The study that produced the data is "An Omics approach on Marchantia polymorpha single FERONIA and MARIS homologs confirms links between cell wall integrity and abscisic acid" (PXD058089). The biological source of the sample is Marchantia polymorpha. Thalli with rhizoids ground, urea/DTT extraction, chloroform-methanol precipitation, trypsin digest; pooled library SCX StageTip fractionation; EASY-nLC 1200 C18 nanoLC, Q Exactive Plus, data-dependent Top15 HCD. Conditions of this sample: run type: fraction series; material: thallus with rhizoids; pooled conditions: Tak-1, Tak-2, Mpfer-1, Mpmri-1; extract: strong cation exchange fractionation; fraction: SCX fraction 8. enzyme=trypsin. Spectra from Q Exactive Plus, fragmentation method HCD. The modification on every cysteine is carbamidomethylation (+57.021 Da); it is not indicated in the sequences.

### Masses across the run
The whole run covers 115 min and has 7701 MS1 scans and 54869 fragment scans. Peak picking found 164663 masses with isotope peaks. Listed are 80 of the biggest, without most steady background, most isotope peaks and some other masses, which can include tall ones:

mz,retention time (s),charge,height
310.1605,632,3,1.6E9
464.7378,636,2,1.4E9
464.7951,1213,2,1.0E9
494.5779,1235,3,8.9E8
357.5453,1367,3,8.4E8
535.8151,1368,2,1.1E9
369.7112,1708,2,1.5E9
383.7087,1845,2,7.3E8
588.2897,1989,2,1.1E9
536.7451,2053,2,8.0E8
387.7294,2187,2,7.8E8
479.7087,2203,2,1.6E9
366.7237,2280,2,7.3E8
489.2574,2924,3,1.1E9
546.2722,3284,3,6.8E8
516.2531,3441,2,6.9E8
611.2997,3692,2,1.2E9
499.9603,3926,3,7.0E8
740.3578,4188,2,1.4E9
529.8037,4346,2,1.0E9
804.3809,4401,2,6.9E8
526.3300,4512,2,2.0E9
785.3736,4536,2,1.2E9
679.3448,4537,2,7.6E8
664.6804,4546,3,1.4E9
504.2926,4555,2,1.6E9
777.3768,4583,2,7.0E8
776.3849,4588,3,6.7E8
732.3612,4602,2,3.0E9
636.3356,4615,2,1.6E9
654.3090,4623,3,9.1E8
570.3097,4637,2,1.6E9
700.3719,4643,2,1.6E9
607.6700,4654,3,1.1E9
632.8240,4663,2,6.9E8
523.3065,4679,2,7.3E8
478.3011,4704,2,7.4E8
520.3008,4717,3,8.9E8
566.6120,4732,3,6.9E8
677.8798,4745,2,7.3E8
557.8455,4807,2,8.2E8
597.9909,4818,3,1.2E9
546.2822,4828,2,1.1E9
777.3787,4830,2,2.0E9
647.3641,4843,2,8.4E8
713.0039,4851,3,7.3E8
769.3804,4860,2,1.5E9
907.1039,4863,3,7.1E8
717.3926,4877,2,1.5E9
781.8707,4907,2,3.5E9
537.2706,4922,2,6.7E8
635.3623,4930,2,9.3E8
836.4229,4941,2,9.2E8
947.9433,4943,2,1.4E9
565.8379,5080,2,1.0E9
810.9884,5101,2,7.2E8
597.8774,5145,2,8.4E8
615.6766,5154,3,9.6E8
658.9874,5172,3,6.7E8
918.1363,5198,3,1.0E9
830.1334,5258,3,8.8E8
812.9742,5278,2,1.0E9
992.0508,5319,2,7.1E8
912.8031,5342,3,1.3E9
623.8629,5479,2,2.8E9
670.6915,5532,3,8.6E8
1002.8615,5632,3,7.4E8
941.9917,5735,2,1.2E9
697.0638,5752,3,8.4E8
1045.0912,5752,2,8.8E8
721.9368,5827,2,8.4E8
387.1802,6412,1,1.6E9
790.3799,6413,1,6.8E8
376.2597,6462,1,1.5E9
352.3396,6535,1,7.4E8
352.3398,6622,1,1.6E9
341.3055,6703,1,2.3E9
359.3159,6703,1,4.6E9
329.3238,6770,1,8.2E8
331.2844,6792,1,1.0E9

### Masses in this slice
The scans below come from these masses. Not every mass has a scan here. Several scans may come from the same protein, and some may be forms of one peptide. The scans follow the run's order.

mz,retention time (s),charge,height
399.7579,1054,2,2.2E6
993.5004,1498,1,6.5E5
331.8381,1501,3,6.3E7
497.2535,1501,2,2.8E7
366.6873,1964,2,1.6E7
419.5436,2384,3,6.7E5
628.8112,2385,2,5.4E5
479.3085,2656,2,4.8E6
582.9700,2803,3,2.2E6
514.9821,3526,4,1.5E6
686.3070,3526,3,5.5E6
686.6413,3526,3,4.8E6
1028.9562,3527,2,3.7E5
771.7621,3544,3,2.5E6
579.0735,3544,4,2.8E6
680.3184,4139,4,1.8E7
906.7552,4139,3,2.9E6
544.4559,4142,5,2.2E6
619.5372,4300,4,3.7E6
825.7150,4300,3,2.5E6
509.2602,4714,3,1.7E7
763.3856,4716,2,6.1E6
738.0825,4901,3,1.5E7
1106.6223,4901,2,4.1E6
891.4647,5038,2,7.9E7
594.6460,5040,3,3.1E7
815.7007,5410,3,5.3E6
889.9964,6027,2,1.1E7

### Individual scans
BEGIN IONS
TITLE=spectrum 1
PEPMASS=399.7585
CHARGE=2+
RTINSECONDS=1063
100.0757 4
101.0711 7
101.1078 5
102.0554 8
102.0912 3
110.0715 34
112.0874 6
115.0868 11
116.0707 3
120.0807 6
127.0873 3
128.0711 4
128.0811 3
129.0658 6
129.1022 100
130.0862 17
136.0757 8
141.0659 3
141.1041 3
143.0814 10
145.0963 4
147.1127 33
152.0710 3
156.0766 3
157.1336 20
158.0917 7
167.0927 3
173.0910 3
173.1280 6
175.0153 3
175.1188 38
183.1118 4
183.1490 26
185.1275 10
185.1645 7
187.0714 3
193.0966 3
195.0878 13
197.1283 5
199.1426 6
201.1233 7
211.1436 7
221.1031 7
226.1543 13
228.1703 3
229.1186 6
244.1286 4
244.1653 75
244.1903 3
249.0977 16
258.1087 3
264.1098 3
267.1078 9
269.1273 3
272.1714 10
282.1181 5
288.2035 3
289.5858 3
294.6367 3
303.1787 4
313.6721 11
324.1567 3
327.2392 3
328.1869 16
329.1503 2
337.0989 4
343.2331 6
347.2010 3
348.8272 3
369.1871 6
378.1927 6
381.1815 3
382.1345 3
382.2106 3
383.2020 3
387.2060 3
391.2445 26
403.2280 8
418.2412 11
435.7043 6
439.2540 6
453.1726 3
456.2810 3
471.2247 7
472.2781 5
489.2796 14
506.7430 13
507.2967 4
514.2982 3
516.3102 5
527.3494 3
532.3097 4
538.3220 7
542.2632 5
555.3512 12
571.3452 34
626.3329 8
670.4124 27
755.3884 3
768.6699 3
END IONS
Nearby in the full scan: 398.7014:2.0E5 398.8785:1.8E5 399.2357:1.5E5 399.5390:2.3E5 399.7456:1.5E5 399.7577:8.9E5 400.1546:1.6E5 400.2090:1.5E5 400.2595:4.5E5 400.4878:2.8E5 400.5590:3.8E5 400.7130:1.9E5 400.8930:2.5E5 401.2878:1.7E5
Suggested sequence: KVVEVPK
Confidence: high, 99%
Source protein: CRAL-TRIO domain-containing protein (AXG93_1838s1060, A0A176WI20)
Assignments: a1 (101.1078) | imm. E (102.0554) | y1-H2O (129.1022) | y1-NH3 (130.0862) | y1 (147.1127) | b2-NH3 (211.1436) | y2-H2O (226.1543) | b2 (228.1703) | y2 (244.1653) | b3 (327.2392) | internal VVE (328.1869) | y3 (343.2331) | prec-NH3++ (391.2445) | b4-NH3 (439.2540) | b4 (456.2810) | y4 (472.2781) | b5-NH3 (538.3220) | b5 (555.3512) | y5 (571.3452) | y6 (670.4124)

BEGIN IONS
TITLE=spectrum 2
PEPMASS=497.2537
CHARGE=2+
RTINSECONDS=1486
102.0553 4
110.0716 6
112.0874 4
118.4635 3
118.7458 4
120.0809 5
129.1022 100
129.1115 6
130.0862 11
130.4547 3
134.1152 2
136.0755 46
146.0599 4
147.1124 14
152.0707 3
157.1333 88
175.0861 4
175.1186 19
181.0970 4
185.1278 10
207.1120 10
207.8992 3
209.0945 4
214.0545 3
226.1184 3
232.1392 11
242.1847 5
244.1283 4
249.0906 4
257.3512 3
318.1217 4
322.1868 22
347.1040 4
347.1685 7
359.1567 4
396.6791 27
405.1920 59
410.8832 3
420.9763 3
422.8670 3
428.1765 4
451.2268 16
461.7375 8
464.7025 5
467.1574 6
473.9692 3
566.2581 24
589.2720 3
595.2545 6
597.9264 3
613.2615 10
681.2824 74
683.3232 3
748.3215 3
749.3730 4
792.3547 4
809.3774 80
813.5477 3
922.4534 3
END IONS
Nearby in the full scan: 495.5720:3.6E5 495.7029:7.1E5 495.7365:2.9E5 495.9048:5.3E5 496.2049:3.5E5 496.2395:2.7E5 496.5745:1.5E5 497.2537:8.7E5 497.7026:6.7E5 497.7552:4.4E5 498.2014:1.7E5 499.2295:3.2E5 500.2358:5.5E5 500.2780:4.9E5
Suggested sequence: AIKDDEFR
Confidence: high, 99%
Source protein: CRAL-TRIO domain-containing protein (AXG93_1838s1060, A0A176WI20)
Assignments: imm. E (102.0553) | imm. R-NH3 (112.0874) | imm. F (120.0809) | imm. R (129.1115) | a2 (157.1333) | y1 (175.1186) | b2 (185.1278) | internal IK (242.1847) | internal KD (244.1283) | y2 (322.1868) | internal KDD (359.1567) | y6-NH3++ (396.6791) | y6++ (405.1920) | y3 (451.2268) | y7++ (461.7375) | y4 (566.2581) | y5 (681.2824) | y6-NH3 (792.3547) | y6 (809.3774) | y7 (922.4534)

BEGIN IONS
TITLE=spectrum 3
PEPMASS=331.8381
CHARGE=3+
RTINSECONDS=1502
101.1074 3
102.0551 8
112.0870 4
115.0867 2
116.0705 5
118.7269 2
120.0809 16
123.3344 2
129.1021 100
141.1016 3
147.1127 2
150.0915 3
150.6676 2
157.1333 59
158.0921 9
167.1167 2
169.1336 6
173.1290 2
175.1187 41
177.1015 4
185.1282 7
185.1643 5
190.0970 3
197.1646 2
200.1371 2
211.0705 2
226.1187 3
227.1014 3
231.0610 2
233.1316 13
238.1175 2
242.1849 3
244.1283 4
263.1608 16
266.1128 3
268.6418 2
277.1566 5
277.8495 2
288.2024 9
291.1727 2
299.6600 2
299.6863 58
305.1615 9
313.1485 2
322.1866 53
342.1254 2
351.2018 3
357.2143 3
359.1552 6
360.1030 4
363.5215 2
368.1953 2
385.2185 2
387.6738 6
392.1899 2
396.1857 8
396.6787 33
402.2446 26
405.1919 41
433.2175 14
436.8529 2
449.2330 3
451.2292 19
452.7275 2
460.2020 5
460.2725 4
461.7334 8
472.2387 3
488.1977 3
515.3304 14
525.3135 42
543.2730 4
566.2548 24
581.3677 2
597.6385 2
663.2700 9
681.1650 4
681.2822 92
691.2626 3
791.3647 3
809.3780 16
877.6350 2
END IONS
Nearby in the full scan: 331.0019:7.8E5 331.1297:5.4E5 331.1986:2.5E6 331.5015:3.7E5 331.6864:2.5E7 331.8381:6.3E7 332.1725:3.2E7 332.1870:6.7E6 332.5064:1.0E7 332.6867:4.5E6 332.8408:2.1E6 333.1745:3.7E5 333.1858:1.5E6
Same neutral mass as scan 2, in a different charge state and at about the same time. The peaks in common include that scan's y1, y2, y3, y4, y5, y6, y6++ and y7++.
Suggested sequence: AIKDDEFR
Confidence: high, 99%
Source protein: CRAL-TRIO domain-containing protein (AXG93_1838s1060, A0A176WI20)
Assignments: imm. K (101.1074) | imm. E (102.0551) | imm. R-NH3 (112.0870) | imm. F (120.0809) | a2 (157.1333) | y1-NH3 (158.0921) | b2-H2O (167.1167) | y1 (175.1187) | b2 (185.1282) | y3++ (226.1187) | internal DD (231.0610) | internal IK (242.1849) | internal KD (244.1283) | y2-NH3 (305.1615) | y2 (322.1866) | internal IKD (357.2143) | internal KDD (359.1552) | internal DDE (360.1030) | y6-H2O++ (396.1857) | y6-NH3++ (396.6787) | y6++ (405.1919) | y3-H2O (433.2175) | y3 (451.2292) | y7-H2O++ (452.7275) | y7++ (461.7334) | internal IKDD (472.2387) | internal KDDE (488.1977) | b5 (543.2730) | y4 (566.2548) | y5-H2O (663.2700) | y5 (681.2822) | y6-H2O (791.3647) | y6 (809.3780)

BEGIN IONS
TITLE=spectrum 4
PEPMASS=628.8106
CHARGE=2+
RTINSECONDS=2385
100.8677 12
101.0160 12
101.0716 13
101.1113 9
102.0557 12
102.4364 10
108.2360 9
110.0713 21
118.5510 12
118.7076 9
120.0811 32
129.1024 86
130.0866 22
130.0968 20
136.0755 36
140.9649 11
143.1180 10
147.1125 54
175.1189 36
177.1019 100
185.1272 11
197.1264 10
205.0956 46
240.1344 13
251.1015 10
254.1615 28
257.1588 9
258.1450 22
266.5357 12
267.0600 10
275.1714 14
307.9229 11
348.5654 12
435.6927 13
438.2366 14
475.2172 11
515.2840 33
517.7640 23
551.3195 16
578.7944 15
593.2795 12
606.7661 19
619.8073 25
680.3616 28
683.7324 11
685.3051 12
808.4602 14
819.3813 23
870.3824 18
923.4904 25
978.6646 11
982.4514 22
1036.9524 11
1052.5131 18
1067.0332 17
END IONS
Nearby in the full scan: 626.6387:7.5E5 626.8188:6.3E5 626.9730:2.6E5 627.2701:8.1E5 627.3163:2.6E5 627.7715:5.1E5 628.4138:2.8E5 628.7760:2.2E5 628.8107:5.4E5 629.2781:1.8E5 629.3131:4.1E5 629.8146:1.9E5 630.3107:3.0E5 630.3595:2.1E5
Suggested sequence: GFEDKELYQK
Confidence: high, 99%
Source protein: CRAL-TRIO domain-containing protein (AXG93_1838s1060, A0A176WI20)
Assignments: imm. Q (101.0716) | imm. E (102.0557) | imm. F (120.0811) | y1-H2O (129.1024) | y1-NH3 (130.0866) | imm. Y (136.0755) | y1 (147.1125) | a2 (177.1019) | b2 (205.0956) | y2-H2O (257.1588) | y2-NH3 (258.1450) | y2 (275.1714) | y3 (438.2366) | y8-H2O++ (517.7640) | y4 (551.3195) | prec-H2O++ (619.8073) | y5 (680.3616) | y6 (808.4602) | b7 (819.3813) | y7 (923.4904) | b8 (982.4514) | y8 (1052.5131)

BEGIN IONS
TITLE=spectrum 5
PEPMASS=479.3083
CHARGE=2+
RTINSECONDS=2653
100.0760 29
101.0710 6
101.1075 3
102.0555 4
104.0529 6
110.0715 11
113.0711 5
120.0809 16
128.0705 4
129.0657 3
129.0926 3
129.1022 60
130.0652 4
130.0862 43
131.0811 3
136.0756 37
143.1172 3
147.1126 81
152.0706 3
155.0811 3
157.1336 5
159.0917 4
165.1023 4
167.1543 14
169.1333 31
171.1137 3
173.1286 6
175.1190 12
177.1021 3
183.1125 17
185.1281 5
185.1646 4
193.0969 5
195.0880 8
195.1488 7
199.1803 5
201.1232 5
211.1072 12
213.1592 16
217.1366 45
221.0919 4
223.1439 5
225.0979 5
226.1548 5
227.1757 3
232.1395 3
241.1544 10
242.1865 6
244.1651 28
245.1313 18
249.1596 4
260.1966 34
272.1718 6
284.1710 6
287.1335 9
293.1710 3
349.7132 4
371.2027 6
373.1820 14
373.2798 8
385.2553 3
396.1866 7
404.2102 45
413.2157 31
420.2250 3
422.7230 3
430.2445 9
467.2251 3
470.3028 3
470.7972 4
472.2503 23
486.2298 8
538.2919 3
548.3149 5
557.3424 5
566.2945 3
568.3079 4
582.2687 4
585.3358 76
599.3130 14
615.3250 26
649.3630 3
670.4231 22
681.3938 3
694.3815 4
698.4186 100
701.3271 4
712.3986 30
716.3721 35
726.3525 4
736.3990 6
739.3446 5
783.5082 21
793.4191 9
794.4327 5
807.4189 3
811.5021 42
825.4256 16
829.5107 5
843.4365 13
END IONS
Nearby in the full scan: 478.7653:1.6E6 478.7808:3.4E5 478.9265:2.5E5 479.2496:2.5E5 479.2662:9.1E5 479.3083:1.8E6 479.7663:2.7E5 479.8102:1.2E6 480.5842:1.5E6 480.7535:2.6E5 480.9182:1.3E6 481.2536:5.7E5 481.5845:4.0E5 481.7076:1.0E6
Suggested sequence: RTDVILLK
Confidence: high, 99%
Source protein: CRAL-TRIO domain-containing protein (AXG93_1838s1060, A0A176WI20)
Assignments: imm. K (101.1075) | y1-H2O (129.1022) | y1-NH3 (130.0862) | y1 (147.1126) | y2-H2O (242.1865) | y2 (260.1966) | b5++ (293.1710) | b6++ (349.7132) | b3 (373.1820) | y3 (373.2798) | prec-H2O++ (470.3028) | prec-NH3++ (470.7972) | b4 (472.2503) | a5 (557.3424) | b5-NH3 (568.3079) | b5 (585.3358) | a6 (670.4231) | b6-NH3 (681.3938) | b6 (698.4186) | a7 (783.5082) | b7 (811.5021)

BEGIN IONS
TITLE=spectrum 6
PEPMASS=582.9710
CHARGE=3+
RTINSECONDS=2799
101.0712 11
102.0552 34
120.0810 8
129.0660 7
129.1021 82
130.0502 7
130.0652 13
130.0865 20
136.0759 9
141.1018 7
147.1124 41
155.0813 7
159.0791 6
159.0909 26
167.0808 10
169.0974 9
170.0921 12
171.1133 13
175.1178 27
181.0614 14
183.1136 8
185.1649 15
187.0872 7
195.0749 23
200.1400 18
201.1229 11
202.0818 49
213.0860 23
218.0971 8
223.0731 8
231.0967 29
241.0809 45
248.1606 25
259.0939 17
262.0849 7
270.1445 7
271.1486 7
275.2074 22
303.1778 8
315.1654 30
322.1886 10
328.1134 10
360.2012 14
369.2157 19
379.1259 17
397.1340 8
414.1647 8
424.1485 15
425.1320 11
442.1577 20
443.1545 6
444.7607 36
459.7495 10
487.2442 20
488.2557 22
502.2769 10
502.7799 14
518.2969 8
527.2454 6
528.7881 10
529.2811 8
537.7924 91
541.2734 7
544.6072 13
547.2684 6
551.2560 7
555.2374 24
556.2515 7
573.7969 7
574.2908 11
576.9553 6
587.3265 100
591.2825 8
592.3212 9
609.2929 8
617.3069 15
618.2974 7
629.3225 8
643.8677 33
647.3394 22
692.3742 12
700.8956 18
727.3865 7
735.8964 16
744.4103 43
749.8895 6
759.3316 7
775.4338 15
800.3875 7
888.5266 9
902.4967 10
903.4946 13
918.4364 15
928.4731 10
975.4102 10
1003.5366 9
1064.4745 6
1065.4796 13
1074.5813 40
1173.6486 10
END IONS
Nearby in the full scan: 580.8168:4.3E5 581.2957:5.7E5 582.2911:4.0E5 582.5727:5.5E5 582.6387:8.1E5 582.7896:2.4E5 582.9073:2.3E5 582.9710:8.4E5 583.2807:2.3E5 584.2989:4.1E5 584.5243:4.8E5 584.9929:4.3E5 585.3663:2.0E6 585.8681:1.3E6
Suggested sequence: EESNLVADLKENEKK isolated at M+1
Confidence: high, 99%
Source protein: CRAL-TRIO domain-containing protein (AXG93_1838s1060, A0A176WI20)
Assignments: a1 (102.0552) | y1-H2O (129.1021) | y1-NH3 (130.0865) | y1 (147.1124) | internal VA (171.1133) | internal SN (202.0818) | a2 (231.0967) | b2-H2O (241.0809) | b2 (259.0939) | y2 (275.2074) | y5-H2O++ (315.1654) | b3-H2O (328.1134) | b4-H2O (442.1577) | y7++ (444.7607) | y8++ (502.2769) | y8++ isotope (502.7799) | y4 (518.2969) | y9-H2O++ (528.7881) | y9-NH3++ (529.2811) | y9++ (537.7924) | b10-H2O++ (541.2734) | b5-H2O (555.2374) | prec-NH3+++ (576.9553) | y10++ (587.3265) | y5-H2O (629.3225) | y11++ (643.8677) | y5 (647.3394) | y12-NH3++ (692.3742) | y12++ (700.8956) | y13-NH3++ (735.8964) | y13++ (744.4103) | y6 (775.4338) | b14++ (800.3875) | y7 (888.5266) | y8 (1003.5366) | y9 (1074.5813) | y10 (1173.6486)

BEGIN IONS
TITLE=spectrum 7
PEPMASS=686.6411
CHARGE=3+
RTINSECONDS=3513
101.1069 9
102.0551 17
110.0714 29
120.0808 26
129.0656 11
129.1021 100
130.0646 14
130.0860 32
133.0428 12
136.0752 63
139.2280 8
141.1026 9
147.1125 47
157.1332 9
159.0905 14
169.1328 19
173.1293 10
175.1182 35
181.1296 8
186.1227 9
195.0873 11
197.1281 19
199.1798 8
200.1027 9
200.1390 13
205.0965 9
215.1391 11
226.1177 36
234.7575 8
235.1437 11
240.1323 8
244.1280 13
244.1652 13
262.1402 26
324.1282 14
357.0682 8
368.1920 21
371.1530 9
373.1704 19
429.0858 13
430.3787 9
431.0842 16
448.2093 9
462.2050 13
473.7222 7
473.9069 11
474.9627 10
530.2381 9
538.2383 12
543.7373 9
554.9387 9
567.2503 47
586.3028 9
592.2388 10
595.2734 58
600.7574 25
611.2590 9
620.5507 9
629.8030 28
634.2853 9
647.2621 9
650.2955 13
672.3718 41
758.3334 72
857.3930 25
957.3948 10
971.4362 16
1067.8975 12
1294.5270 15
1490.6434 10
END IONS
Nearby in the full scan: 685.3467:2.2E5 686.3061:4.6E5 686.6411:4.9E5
Suggested sequence: DKEGHPVCYNVYGFEDK isolated at M+1
Confidence: high, 99%
Source protein: CRAL-TRIO domain-containing protein (AXG93_1838s1060, A0A176WI20)
Assignments: imm. K (101.1069) | imm. E (102.0551) | imm. H (110.0714) | imm. F (120.0808) | y1-H2O (129.1021) | y1-NH3 (130.0860) | imm. C(cam) (133.0428) | imm. Y (136.0752) | y1 (147.1125) | internal PV-CO (169.1328) | internal GH (195.0873) | internal PV (197.1281) | internal GF (205.0965) | b2-H2O (226.1177) | b2 (244.1280) | y2 (262.1402) | internal EGH (324.1282) | y6-NH3++ (371.1530) | b3 (373.1704) | b8++ (462.2050) | b9++ (543.7373) | b5 (567.2503) | b10-NH3++ (592.2388) | y5 (595.2734) | b10++ (600.7574) | b11++ (650.2955) | y6 (758.3334) | y7 (857.3930) | y8 (971.4362) | y10 (1294.5270) | y12 (1490.6434)

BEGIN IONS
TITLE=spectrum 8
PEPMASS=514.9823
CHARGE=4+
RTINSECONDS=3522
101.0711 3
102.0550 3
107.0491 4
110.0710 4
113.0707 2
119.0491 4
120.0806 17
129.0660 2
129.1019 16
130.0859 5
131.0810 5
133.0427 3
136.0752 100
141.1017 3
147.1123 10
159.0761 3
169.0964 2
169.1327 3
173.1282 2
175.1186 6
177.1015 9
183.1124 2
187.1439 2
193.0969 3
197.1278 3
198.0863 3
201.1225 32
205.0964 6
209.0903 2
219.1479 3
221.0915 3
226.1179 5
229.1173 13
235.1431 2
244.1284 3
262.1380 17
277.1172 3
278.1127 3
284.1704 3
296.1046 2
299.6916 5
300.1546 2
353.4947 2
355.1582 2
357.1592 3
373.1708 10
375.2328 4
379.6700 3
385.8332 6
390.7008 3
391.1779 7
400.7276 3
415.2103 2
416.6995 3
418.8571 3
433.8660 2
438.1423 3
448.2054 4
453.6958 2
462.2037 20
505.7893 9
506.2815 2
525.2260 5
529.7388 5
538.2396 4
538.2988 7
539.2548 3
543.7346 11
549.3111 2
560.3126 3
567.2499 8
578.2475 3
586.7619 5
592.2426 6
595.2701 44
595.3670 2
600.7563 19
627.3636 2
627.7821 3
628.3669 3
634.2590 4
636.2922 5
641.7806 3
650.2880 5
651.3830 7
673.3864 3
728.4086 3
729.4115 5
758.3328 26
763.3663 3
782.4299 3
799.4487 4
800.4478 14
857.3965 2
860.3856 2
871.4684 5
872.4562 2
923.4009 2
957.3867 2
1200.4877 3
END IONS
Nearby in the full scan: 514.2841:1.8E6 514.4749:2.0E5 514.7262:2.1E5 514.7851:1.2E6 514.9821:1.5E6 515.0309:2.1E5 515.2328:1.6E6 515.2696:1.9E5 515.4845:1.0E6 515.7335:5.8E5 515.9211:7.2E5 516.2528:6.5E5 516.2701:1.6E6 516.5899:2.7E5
Suggested sequence: DKEGHPVCYNVYGFEDK
Confidence: high, 99%
Source protein: CRAL-TRIO domain-containing protein (AXG93_1838s1060, A0A176WI20)
Assignments: imm. E (102.0550) | imm. H (110.0710) | imm. F (120.0806) | y1-H2O (129.1019) | y1-NH3 (130.0859) | imm. C(cam) (133.0427) | imm. Y (136.0752) | y1 (147.1123) | internal PV-CO (169.1327) | internal GF-CO (177.1015) | internal YG-CO (193.0969) | internal PV (197.1278) | internal GF (205.0964) | internal YG (221.0915) | b2-H2O (226.1179) | b2 (244.1284) | y2 (262.1380) | internal FE (277.1172) | internal YN (278.1127) | b3-H2O (355.1582) | internal PVC (357.1592) | b3 (373.1708) | y6++ (379.6700) | y3 (391.1779) | b11+++ (433.8660) | internal CYN (438.1423) | b8++ (462.2037) | a5 (539.2548) | b9++ (543.7346) | b5 (567.2499) | y5-NH3 (578.2475) | b10-NH3++ (592.2426) | y5 (595.2701) | b10++ (600.7563) | internal PVCYN (634.2590) | b11-NH3++ (641.7806) | b11++ (650.2880) | y6 (758.3328) | b7 (763.3663) | y7 (857.3965) | b8 (923.4009)
Probable second peptide in the scan: GTGYLYLSR (2+, m/z 515.27): b2 (159.0761) | y1 (175.1186) | y3 (375.2328) | y4 (538.2988) | y5 (651.3830) | y7 (871.4684)

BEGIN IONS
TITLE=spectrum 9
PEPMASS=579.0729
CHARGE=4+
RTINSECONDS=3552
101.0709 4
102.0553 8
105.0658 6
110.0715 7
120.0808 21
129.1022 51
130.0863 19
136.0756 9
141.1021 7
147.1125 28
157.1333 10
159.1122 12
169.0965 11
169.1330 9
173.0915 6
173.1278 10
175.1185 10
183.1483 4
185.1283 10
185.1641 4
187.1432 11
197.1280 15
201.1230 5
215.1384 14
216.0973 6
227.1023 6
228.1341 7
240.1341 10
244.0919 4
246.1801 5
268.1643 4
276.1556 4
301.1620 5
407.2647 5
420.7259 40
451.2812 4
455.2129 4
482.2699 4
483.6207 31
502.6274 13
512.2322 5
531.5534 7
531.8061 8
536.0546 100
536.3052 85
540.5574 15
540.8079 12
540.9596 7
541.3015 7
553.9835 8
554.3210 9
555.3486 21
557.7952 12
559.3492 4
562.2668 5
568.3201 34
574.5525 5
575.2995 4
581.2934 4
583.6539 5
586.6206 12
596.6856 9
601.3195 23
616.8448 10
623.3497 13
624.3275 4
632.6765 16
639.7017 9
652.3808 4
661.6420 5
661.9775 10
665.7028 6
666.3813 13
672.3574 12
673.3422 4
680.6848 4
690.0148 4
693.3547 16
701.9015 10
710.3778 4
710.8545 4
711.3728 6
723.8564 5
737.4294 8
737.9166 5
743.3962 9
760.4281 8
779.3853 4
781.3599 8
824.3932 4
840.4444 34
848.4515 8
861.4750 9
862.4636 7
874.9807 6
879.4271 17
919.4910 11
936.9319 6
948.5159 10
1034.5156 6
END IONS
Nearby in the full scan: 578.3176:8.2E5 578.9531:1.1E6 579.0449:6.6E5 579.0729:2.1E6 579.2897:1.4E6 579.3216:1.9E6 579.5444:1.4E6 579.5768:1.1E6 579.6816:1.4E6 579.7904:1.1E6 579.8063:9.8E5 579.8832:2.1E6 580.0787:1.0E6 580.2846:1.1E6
Suggested sequence: KVVEVPKEPEPVAAPAAPVEEK
Confidence: high, 99%
Source protein: CRAL-TRIO domain-containing protein (AXG93_1838s1060, A0A176WI20)
Assignments: imm. E (102.0553) | y1-H2O (129.1022) | y1-NH3 (130.0863) | y1 (147.1125) | internal AAP (240.1341) | internal PVA (268.1643) | y2 (276.1556) | y5++ (301.1620) | y8++ (420.7259) | internal PVEE (455.2129) | y11++ (541.3015) | b5 (555.3486) | b10++ (568.3201) | internal PKEPE (581.2934) | y5 (601.3195) | b11++ (616.8448) | b12++ (666.3813) | y6 (672.3574) | b13++ (701.9015) | y7 (743.3962) | y8 (840.4444)

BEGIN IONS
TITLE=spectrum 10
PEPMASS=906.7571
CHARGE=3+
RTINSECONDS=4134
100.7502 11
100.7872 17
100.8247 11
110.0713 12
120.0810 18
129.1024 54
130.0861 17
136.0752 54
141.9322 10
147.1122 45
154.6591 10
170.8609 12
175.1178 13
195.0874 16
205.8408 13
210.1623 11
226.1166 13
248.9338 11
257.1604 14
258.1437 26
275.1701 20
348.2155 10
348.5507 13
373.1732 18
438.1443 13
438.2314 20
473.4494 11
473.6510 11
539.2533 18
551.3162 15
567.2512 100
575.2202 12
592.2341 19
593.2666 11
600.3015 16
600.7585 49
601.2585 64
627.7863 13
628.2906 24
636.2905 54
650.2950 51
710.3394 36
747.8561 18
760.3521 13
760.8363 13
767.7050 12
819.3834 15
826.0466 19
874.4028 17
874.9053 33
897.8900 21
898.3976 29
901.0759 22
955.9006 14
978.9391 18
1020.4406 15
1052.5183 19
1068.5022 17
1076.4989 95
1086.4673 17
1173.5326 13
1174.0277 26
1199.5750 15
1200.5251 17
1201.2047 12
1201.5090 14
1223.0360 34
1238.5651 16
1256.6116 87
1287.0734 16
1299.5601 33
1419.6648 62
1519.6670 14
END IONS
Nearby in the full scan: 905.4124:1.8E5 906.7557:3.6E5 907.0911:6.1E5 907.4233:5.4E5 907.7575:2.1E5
Against scan 8, this peptide measures about 661.35 Da heavier. Shared peaks include that scan's b3, b5, b10++, b11++ and y1. Shifted by that mass, divided by the ion's charge: scan 8's y3 to 1052.5183 (y8 here), y5 to 1256.6116 (y10 here), y6 to 1419.6648 (y11 here), y6++ to 710.3394 (y11++ here).
Suggested sequence: DKEGHPVCYNVYGFEDKELYQK
Confidence: high, 99%
Source protein: CRAL-TRIO domain-containing protein (AXG93_1838s1060, A0A176WI20)
Assignments: imm. H (110.0713) | imm. F (120.0810) | y1-H2O (129.1024) | y1-NH3 (130.0861) | imm. Y (136.0752) | y1 (147.1122) | internal GH (195.0874) | b2-H2O (226.1166) | y2-H2O (257.1604) | y2-NH3 (258.1437) | y2 (275.1701) | b3 (373.1732) | internal CYN (438.1443) | y3 (438.2314) | a5 (539.2533) | y4 (551.3162) | b5 (567.2512) | b10-NH3++ (592.2341) | y9++ (600.3015) | b10++ (600.7585) | b10++ isotope (601.2585) | b11++ (650.2950) | y11++ (710.3394) | b15++ (898.3976) | prec-NH3+++ (901.0759) | b16++ (955.9006) | y8 (1052.5183) | y17++ (1076.4989) | b9 (1086.4673) | y19++ (1173.5326) | y19++ isotope (1174.0277) | y9 (1199.5750) | b10 (1200.5251) | y10 (1256.6116) | b11 (1299.5601) | y11 (1419.6648) | b13 (1519.6670)

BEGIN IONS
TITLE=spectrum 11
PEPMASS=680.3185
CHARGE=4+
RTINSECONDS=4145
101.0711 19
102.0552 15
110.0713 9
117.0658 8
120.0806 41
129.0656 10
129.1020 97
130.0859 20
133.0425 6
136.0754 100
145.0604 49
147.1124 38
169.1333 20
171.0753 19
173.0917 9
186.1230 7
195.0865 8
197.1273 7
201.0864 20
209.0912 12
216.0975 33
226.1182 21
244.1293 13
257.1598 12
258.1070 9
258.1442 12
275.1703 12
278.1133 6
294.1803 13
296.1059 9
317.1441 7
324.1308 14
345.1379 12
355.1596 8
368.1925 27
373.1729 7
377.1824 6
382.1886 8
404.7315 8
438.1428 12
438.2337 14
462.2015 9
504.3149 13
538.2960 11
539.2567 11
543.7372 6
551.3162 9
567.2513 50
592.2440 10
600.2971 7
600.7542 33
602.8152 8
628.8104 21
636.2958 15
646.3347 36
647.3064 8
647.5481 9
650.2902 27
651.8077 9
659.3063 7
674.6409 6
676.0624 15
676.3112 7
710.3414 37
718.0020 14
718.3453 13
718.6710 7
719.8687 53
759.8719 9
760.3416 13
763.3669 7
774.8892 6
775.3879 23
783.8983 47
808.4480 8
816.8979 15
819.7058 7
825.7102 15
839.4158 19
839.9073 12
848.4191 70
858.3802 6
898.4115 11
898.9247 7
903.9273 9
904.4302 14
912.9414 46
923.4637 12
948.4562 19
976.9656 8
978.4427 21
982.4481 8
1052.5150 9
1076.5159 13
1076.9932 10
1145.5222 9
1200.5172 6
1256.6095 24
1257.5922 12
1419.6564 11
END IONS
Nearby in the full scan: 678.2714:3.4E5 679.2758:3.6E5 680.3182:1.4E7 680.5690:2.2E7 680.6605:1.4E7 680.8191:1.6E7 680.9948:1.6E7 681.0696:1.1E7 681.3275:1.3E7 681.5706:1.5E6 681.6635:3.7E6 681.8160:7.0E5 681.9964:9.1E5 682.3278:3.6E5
The same neutral mass as scan 10, at another charge and at about the same time. Shared peaks include scan 10's y3, y4, y8, y9++, y10, y11, y11++ and y17++.
Suggested sequence: DKEGHPVCYNVYGFEDKELYQK
Confidence: high, 99%
Source protein: CRAL-TRIO domain-containing protein (AXG93_1838s1060, A0A176WI20)
Assignments: imm. Q (101.0711) | imm. E (102.0552) | imm. H (110.0713) | imm. F (120.0806) | y1-H2O (129.1020) | y1-NH3 (130.0859) | imm. C(cam) (133.0425) | imm. Y (136.0754) | y1 (147.1124) | internal PV-CO (169.1333) | internal GH (195.0865) | internal PV (197.1273) | b2-H2O (226.1182) | b2 (244.1293) | y2-H2O (257.1598) | y2-NH3 (258.1442) | y2 (275.1703) | internal YN (278.1133) | internal EGH (324.1308) | b3-H2O (355.1596) | b3 (373.1729) | internal YNV (377.1824) | b7++ (382.1886) | y6++ (404.7315) | internal CYN (438.1428) | y3 (438.2337) | b8++ (462.2015) | a5 (539.2567) | b9++ (543.7372) | y4 (551.3162) | b5 (567.2513) | b10-NH3++ (592.2440) | y9++ (600.2971) | b10++ (600.7542) | y10++ (628.8104) | b11++ (650.2902) | prec-NH3++++ (676.0624) | prec-NH3++++ isotope (676.3112) | y11++ (710.3414) | y17+++ (718.0020) | y12++ (759.8719) | b13++ (760.3416) | b7 (763.3669) | y6 (808.4480) | y13++ (816.8979) | y20+++ (825.7102) | y15++ (978.4427) | y8 (1052.5150) | y17++ (1076.5159) | b10 (1200.5172) | y10 (1256.6095) | y11 (1419.6564)

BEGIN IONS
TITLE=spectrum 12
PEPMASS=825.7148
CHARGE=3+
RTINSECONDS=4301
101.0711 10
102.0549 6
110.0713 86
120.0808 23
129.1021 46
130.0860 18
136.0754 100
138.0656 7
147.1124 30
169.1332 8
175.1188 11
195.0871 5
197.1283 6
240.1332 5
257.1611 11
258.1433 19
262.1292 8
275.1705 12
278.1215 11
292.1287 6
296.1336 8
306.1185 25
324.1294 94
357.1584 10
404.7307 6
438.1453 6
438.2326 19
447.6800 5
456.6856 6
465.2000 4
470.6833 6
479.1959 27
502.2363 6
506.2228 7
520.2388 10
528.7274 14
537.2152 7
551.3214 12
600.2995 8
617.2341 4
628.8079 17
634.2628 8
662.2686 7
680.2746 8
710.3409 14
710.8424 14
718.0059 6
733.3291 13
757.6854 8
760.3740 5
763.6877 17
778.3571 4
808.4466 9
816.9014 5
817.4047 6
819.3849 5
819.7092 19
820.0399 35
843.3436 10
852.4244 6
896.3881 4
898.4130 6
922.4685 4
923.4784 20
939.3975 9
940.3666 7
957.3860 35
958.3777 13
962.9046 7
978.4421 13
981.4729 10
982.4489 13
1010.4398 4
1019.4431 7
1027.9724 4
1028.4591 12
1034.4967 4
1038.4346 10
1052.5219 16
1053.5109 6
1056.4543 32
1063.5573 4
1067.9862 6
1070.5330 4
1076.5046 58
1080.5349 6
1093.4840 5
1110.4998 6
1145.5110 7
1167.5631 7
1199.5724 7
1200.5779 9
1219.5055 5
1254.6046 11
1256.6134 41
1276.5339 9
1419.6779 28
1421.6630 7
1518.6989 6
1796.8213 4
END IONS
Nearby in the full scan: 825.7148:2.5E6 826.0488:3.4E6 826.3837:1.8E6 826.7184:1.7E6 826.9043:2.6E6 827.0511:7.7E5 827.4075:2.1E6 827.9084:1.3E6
Against scan 11, the neutral mass is about 243.12 Da lighter. Shared peaks include that scan's y10, y10++, y11, y11++, y13++, y15++, y17++ and y17+++. Shifted by that mass, divided by the ion's charge: that scan's b5 to 324.1294 (b3 here), b10 to 957.3860 (b8 here), b10++ to 479.1959 (b8++ here), b11++ to 528.7274 (b9++ here).
Suggested sequence: EGHPVCYNVYGFEDKELYQK
Confidence: high, 99%
Source protein: CRAL-TRIO domain-containing protein (AXG93_1838s1060, A0A176WI20)
Assignments: imm. Q (101.0711) | a1 (102.0549) | imm. H (110.0713) | imm. F (120.0808) | y1-H2O (129.1021) | y1-NH3 (130.0860) | imm. Y (136.0754) | y1 (147.1124) | internal PV-CO (169.1332) | internal GH (195.0871) | internal PV (197.1283) | y2-H2O (257.1611) | y2-NH3 (258.1433) | y2 (275.1705) | internal YQ (292.1287) | a3 (296.1336) | b3-H2O (306.1185) | b3 (324.1294) | internal PVC (357.1584) | y6++ (404.7307) | internal CYN (438.1453) | y3 (438.2326) | b8-NH3++ (470.6833) | b8++ (479.1959) | b5-H2O (502.2363) | internal FEDK (520.2388) | b9++ (528.7274) | y4 (551.3214) | y9++ (600.2995) | y10++ (628.8079) | internal PVCYN (634.2628) | b6-H2O (662.2686) | b6 (680.2746) | y11++ (710.3409) | y11++ isotope (710.8424) | y17+++ (718.0059) | internal PVCYNV (733.3291) | y18+++ (763.6877) | y6 (808.4466) | y13++ (816.9014) | y13++ isotope (817.4047) | prec-H2O+++ (819.7092) | prec-NH3+++ (820.0399) | b7 (843.3436) | y7 (923.4784) | b8-NH3 (940.3666) | b8 (957.3860) | b16++ (962.9046) | y15++ (978.4421) | b17-H2O++ (1010.4398) | b17++ (1019.4431) | y16++ (1027.9724) | a9 (1028.4591) | b9-H2O (1038.4346) | y8 (1052.5219) | b9 (1056.4543) | y17-NH3++ (1067.9862) | y17++ (1076.5046) | b10 (1219.5055) | y10 (1256.6134) | b11 (1276.5339) | y11 (1419.6779)

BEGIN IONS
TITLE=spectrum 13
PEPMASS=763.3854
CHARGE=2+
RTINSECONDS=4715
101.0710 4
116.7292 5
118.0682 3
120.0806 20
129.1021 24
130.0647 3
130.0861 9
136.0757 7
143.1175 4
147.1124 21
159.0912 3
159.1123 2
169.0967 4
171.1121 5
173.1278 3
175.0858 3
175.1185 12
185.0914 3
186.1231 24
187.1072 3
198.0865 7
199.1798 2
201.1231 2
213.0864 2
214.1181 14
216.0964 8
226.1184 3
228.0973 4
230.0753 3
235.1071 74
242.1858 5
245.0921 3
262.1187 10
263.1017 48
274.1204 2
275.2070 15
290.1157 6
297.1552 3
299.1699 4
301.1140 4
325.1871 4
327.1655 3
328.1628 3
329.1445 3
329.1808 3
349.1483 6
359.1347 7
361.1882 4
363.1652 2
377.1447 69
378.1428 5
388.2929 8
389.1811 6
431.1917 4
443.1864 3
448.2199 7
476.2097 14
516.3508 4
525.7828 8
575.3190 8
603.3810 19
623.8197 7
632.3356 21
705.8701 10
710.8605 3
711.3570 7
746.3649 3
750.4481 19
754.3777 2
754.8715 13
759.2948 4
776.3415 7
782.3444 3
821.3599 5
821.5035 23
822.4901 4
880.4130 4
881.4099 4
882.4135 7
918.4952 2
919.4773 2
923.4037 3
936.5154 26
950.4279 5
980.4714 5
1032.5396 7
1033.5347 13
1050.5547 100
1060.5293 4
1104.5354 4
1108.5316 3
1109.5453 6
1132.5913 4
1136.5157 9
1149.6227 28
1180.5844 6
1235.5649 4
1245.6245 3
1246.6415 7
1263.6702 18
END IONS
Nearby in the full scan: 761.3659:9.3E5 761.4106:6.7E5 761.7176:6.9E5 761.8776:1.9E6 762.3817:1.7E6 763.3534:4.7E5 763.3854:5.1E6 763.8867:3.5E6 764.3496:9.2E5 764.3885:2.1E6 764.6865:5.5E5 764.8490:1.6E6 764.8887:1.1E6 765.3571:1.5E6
Suggested sequence: DFNVNDAFSQLKK
Confidence: high, 99%
Source protein: CRAL-TRIO domain-containing protein (AXG93_1838s1060, A0A176WI20)
Assignments: imm. Q (101.0710) | imm. F (120.0806) | y1-H2O (129.1021) | y1-NH3 (130.0861) | y1 (147.1124) | internal NV-CO (186.1231) | internal SQ-H2O (198.0865) | internal NV (214.1181) | internal SQ (216.0964) | internal ND (230.0753) | a2 (235.1071) | internal LK (242.1858) | b2-H2O (245.0921) | internal FN (262.1187) | b2 (263.1017) | y2 (275.2070) | internal NDA (301.1140) | internal NVN (328.1628) | internal VND (329.1445) | internal SQL (329.1808) | a3 (349.1483) | b3-H2O (359.1347) | internal FNV (361.1882) | internal FSQ (363.1652) | b3 (377.1447) | y3 (388.2929) | internal NVND (443.1864) | a4 (448.2199) | b4 (476.2097) | y4 (516.3508) | y9++ (525.7828) | y10++ (575.3190) | y5 (603.3810) | y11-NH3++ (623.8197) | y11++ (632.3356) | y12++ (705.8701) | y6 (750.4481) | prec-H2O++ (754.3777) | prec-NH3++ (754.8715) | b7-NH3 (759.2948) | y8-H2O (918.4952) | y8-NH3 (919.4773) | y8 (936.5154) | y9-H2O (1032.5396) | y9-NH3 (1033.5347) | y9 (1050.5547) | y10-NH3 (1132.5913) | y10 (1149.6227) | y11-NH3 (1246.6415) | y11 (1263.6702)

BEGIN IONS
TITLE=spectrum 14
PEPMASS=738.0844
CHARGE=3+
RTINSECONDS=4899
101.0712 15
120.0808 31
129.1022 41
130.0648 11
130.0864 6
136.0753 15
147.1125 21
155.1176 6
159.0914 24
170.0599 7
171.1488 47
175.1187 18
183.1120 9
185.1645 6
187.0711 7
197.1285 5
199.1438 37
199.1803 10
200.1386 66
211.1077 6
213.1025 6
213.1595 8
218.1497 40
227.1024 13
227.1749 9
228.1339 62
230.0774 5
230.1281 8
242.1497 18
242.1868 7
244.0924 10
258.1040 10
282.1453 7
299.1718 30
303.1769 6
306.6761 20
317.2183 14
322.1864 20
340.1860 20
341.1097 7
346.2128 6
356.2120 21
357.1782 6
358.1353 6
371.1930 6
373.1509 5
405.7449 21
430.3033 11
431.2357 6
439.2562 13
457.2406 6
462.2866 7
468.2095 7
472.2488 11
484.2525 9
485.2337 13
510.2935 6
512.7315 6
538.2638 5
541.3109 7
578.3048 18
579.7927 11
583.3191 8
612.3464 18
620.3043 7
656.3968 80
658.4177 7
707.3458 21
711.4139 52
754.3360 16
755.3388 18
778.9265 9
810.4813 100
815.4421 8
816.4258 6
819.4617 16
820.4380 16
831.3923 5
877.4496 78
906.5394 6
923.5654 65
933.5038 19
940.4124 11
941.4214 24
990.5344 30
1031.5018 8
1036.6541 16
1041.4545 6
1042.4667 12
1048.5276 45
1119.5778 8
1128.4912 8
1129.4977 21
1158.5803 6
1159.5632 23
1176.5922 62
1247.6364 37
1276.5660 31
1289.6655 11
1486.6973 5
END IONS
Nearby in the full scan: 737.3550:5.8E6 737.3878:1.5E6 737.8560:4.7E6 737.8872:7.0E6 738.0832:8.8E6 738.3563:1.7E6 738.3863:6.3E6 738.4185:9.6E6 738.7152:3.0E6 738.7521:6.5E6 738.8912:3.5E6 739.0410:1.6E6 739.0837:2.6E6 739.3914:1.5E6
Suggested sequence: KVANQAVVLLQDNYPELVAK
Confidence: high, 99%
Source protein: CRAL-TRIO domain-containing protein (AXG93_1838s1060, A0A176WI20)
Assignments: imm. Q (101.0712) | y1-H2O (129.1022) | y1-NH3 (130.0864) | imm. Y (136.0753) | y1 (147.1125) | y2-H2O (200.1386) | y2 (218.1497) | b6++ (306.6761) | y3 (317.2183) | internal PEL (340.1860) | b7++ (356.2120) | internal LQD (357.1782) | internal QDN (358.1353) | b8++ (405.7449) | y4 (430.3033) | internal PELV (439.2562) | b9++ (462.2866) | internal PELVA (510.2935) | b5 (541.3109) | y10-H2O++ (579.7927) | b6 (612.3464) | y6 (656.3968) | b7 (711.4139) | b14++ (778.9265) | b8 (810.4813) | y7 (819.4617) | b9-NH3 (906.5394) | b9 (923.5654) | y8 (933.5038) | y9-NH3 (1031.5018) | b10 (1036.6541) | y9 (1048.5276) | y10-H2O (1158.5803) | y10-NH3 (1159.5632) | y10 (1176.5922) | y11 (1289.6655)
Probable second peptide in the scan: NLAGEIGLEFQQR (2+, m/z 737.89): y1 (175.1187) | b2 (228.1339) | b3 (299.1718) | y2 (303.1769) | y3 (431.2357) | b5 (485.2337) | y4 (578.3048) | y5 (707.3458) | y7 (877.4496) | y8 (990.5344) | y9 (1119.5778) | y11 (1247.6364)

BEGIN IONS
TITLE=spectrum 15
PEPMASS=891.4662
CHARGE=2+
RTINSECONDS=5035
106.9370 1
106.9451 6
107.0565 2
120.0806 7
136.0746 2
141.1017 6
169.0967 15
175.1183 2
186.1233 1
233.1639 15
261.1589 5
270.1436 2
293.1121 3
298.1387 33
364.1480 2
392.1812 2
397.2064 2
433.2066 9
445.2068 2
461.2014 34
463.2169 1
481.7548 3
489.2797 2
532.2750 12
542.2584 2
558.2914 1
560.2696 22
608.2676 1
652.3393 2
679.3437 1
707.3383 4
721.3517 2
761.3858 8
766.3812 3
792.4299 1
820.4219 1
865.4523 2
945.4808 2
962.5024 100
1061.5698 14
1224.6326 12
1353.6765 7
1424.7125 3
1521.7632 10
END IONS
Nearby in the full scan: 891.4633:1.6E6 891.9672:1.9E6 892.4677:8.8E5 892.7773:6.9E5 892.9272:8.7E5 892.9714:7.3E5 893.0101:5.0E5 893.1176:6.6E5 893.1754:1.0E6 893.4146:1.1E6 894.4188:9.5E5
Suggested sequence: FIPAEYVPVNYGGLSR
Confidence: high, 99%
Source protein: CRAL-TRIO domain-containing protein (AXG93_1838s1060, A0A176WI20)
Assignments: imm. F (120.0806) | imm. Y (136.0746) | internal PA-CO (141.1017) | internal PA (169.0967) | y1 (175.1183) | a2 (233.1639) | b2 (261.1589) | internal EY (293.1121) | internal PAE (298.1387) | internal AEY (364.1480) | internal EYV (392.1812) | internal PAEY (461.2014) | internal AEYV (463.2169) | y9++ (481.7548) | y5 (489.2797) | b5 (558.2914) | internal PAEYV (560.2696) | y6 (652.3393) | b6 (721.3517) | y14++ (761.3858) | y7 (766.3812) | a7 (792.4299) | b7 (820.4219) | y8 (865.4523) | y9-NH3 (945.4808) | y9 (962.5024) | y10 (1061.5698) | y11 (1224.6326) | y12 (1353.6765) | y13 (1424.7125) | y14 (1521.7632)

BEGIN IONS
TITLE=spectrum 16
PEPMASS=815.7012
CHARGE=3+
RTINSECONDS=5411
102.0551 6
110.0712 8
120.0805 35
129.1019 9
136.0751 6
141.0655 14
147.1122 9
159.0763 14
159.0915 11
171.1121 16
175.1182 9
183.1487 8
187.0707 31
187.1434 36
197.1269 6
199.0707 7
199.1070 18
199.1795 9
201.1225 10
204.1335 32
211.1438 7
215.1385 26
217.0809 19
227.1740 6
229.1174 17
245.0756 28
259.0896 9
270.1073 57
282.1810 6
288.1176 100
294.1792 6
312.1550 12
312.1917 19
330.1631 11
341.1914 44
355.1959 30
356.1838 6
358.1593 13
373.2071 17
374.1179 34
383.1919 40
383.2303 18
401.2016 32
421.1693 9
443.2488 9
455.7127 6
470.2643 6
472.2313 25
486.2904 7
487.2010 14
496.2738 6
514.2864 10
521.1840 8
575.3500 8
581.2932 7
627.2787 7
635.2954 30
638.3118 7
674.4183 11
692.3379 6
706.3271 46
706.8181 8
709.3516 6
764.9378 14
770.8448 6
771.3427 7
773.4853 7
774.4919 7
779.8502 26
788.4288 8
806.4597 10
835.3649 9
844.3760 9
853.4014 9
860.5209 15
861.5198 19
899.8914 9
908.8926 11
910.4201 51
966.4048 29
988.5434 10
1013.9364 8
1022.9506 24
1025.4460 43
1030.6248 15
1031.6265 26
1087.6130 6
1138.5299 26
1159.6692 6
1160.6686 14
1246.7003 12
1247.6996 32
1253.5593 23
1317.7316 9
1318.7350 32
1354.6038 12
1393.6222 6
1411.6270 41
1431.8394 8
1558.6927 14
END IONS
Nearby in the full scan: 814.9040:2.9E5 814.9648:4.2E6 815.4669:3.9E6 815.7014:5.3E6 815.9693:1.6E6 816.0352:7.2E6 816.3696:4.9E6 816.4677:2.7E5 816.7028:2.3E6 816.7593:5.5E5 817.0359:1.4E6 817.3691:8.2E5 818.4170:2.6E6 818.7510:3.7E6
Suggested sequence: ADTLLDEEFGTDLDGFAYMHGK
Confidence: high, 99%
Source protein: CRAL-TRIO domain-containing protein (AXG93_1838s1060, A0A176WI20)
Assignments: imm. E (102.0551) | imm. H (110.0712) | imm. F (120.0805) | y1-H2O (129.1019) | imm. Y (136.0751) | y1 (147.1122) | a2 (159.0763) | b2 (187.0707) | internal TL-CO (187.1434) | internal TL-H2O (197.1269) | internal DT-H2O (199.0707) | internal LL-CO (199.1795) | internal LD-CO (201.1225) | y2 (204.1335) | internal TL (215.1385) | internal DT (217.0809) | internal LL (227.1740) | internal LD (229.1174) | internal DE (245.0756) | internal EE (259.0896) | b3-H2O (270.1073) | b3 (288.1176) | internal DTL-H2O (312.1550) | internal DTL (330.1631) | y3 (341.1914) | internal LDE (358.1593) | a4 (373.2071) | internal DEE (374.1179) | b4-H2O (383.1919) | b4 (401.2016) | internal FGTD (421.1693) | internal DTLL (443.2488) | y8++ (455.7127) | y4 (472.2313) | a5 (486.2904) | internal LDEE (487.2010) | b5-H2O (496.2738) | b5 (514.2864) | internal DEEF (521.1840) | y11++ (627.2787) | y5 (635.2954) | y6 (706.3271) | y14-H2O++ (770.8448) | y14-NH3++ (771.3427) | y14++ (779.8502) | y15-H2O++ (835.3649) | y15++ (844.3760) | y7 (853.4014) | y16-H2O++ (899.8914) | y16++ (908.8926) | y8 (910.4201) | y17++ (966.4048) | y18-H2O++ (1013.9364) | y18++ (1022.9506) | y9 (1025.4460) | y10 (1138.5299) | y11 (1253.5593) | y12 (1354.6038) | y13-H2O (1393.6222) | y13 (1411.6270) | y14 (1558.6927)
Probable second peptide in the scan: TPIASEGLSVVSTVLR (2+, m/z 814.96): y1 (175.1182) | b2 (199.1070) | b3 (312.1917) | b4 (383.2303) | y5 (575.3500) | y6 (674.4183) | y7 (773.4853) | y8 (860.5209) | y10 (1030.6248) | y11 (1159.6692) | y12 (1246.7003) | y13 (1317.7316)

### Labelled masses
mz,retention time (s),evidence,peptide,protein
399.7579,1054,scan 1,KVVEVPK,CRAL-TRIO domain-containing protein (A0A176WI20)
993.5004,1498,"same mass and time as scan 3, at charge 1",AIKDDEFR,CRAL-TRIO domain-containing protein (A0A176WI20)
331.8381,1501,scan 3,AIKDDEFR,CRAL-TRIO domain-containing protein (A0A176WI20)
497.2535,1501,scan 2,AIKDDEFR,CRAL-TRIO domain-containing protein (A0A176WI20)
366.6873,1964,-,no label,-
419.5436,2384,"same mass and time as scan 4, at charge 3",GFEDKELYQK,CRAL-TRIO domain-containing protein (A0A176WI20)
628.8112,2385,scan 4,GFEDKELYQK,CRAL-TRIO domain-containing protein (A0A176WI20)
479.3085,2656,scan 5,RTDVILLK,CRAL-TRIO domain-containing protein (A0A176WI20)
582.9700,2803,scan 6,EESNLVADLKENEKK isolated at M+1,CRAL-TRIO domain-containing protein (A0A176WI20)
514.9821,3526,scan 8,DKEGHPVCYNVYGFEDK,CRAL-TRIO domain-containing protein (A0A176WI20)
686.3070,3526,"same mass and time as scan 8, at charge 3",DKEGHPVCYNVYGFEDK,CRAL-TRIO domain-containing protein (A0A176WI20)
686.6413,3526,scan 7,DKEGHPVCYNVYGFEDK isolated at M+1,CRAL-TRIO domain-containing protein (A0A176WI20)
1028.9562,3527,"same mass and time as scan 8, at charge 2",DKEGHPVCYNVYGFEDK,CRAL-TRIO domain-containing protein (A0A176WI20)
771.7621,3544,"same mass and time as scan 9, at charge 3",KVVEVPKEPEPVAAPAAPVEEK,CRAL-TRIO domain-containing protein (A0A176WI20)
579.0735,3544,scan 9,KVVEVPKEPEPVAAPAAPVEEK,CRAL-TRIO domain-containing protein (A0A176WI20)
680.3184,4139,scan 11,DKEGHPVCYNVYGFEDKELYQK,CRAL-TRIO domain-containing protein (A0A176WI20)
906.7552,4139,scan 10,DKEGHPVCYNVYGFEDKELYQK,CRAL-TRIO domain-containing protein (A0A176WI20)
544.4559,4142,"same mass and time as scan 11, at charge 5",DKEGHPVCYNVYGFEDKELYQK,CRAL-TRIO domain-containing protein (A0A176WI20)
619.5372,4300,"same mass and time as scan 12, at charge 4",EGHPVCYNVYGFEDKELYQK,CRAL-TRIO domain-containing protein (A0A176WI20)
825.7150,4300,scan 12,EGHPVCYNVYGFEDKELYQK,CRAL-TRIO domain-containing protein (A0A176WI20)
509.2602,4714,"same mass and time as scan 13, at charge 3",DFNVNDAFSQLKK,CRAL-TRIO domain-containing protein (A0A176WI20)
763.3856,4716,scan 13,DFNVNDAFSQLKK,CRAL-TRIO domain-containing protein (A0A176WI20)
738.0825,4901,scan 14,KVANQAVVLLQDNYPELVAK,CRAL-TRIO domain-containing protein (A0A176WI20)
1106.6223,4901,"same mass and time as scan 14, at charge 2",KVANQAVVLLQDNYPELVAK,CRAL-TRIO domain-containing protein (A0A176WI20)
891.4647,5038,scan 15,FIPAEYVPVNYGGLSR,CRAL-TRIO domain-containing protein (A0A176WI20)
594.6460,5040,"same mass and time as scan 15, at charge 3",FIPAEYVPVNYGGLSR,CRAL-TRIO domain-containing protein (A0A176WI20)
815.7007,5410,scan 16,ADTLLDEEFGTDLDGFAYMHGK,CRAL-TRIO domain-containing protein (A0A176WI20)
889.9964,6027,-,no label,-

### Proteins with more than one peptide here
- Scans 1, 2, 3, 4, 5, 6, 7, 8, 9, 10, 11, 12, 13, 14, 15 and 16: 13 peptides of CRAL-TRIO domain-containing protein (AXG93_1838s1060, A0A176WI20). These scans cover residues 86-100, 112-119, 123-144, 331-338, 344-356, 366-409, 464-483 and 527-542 of its 666 residues.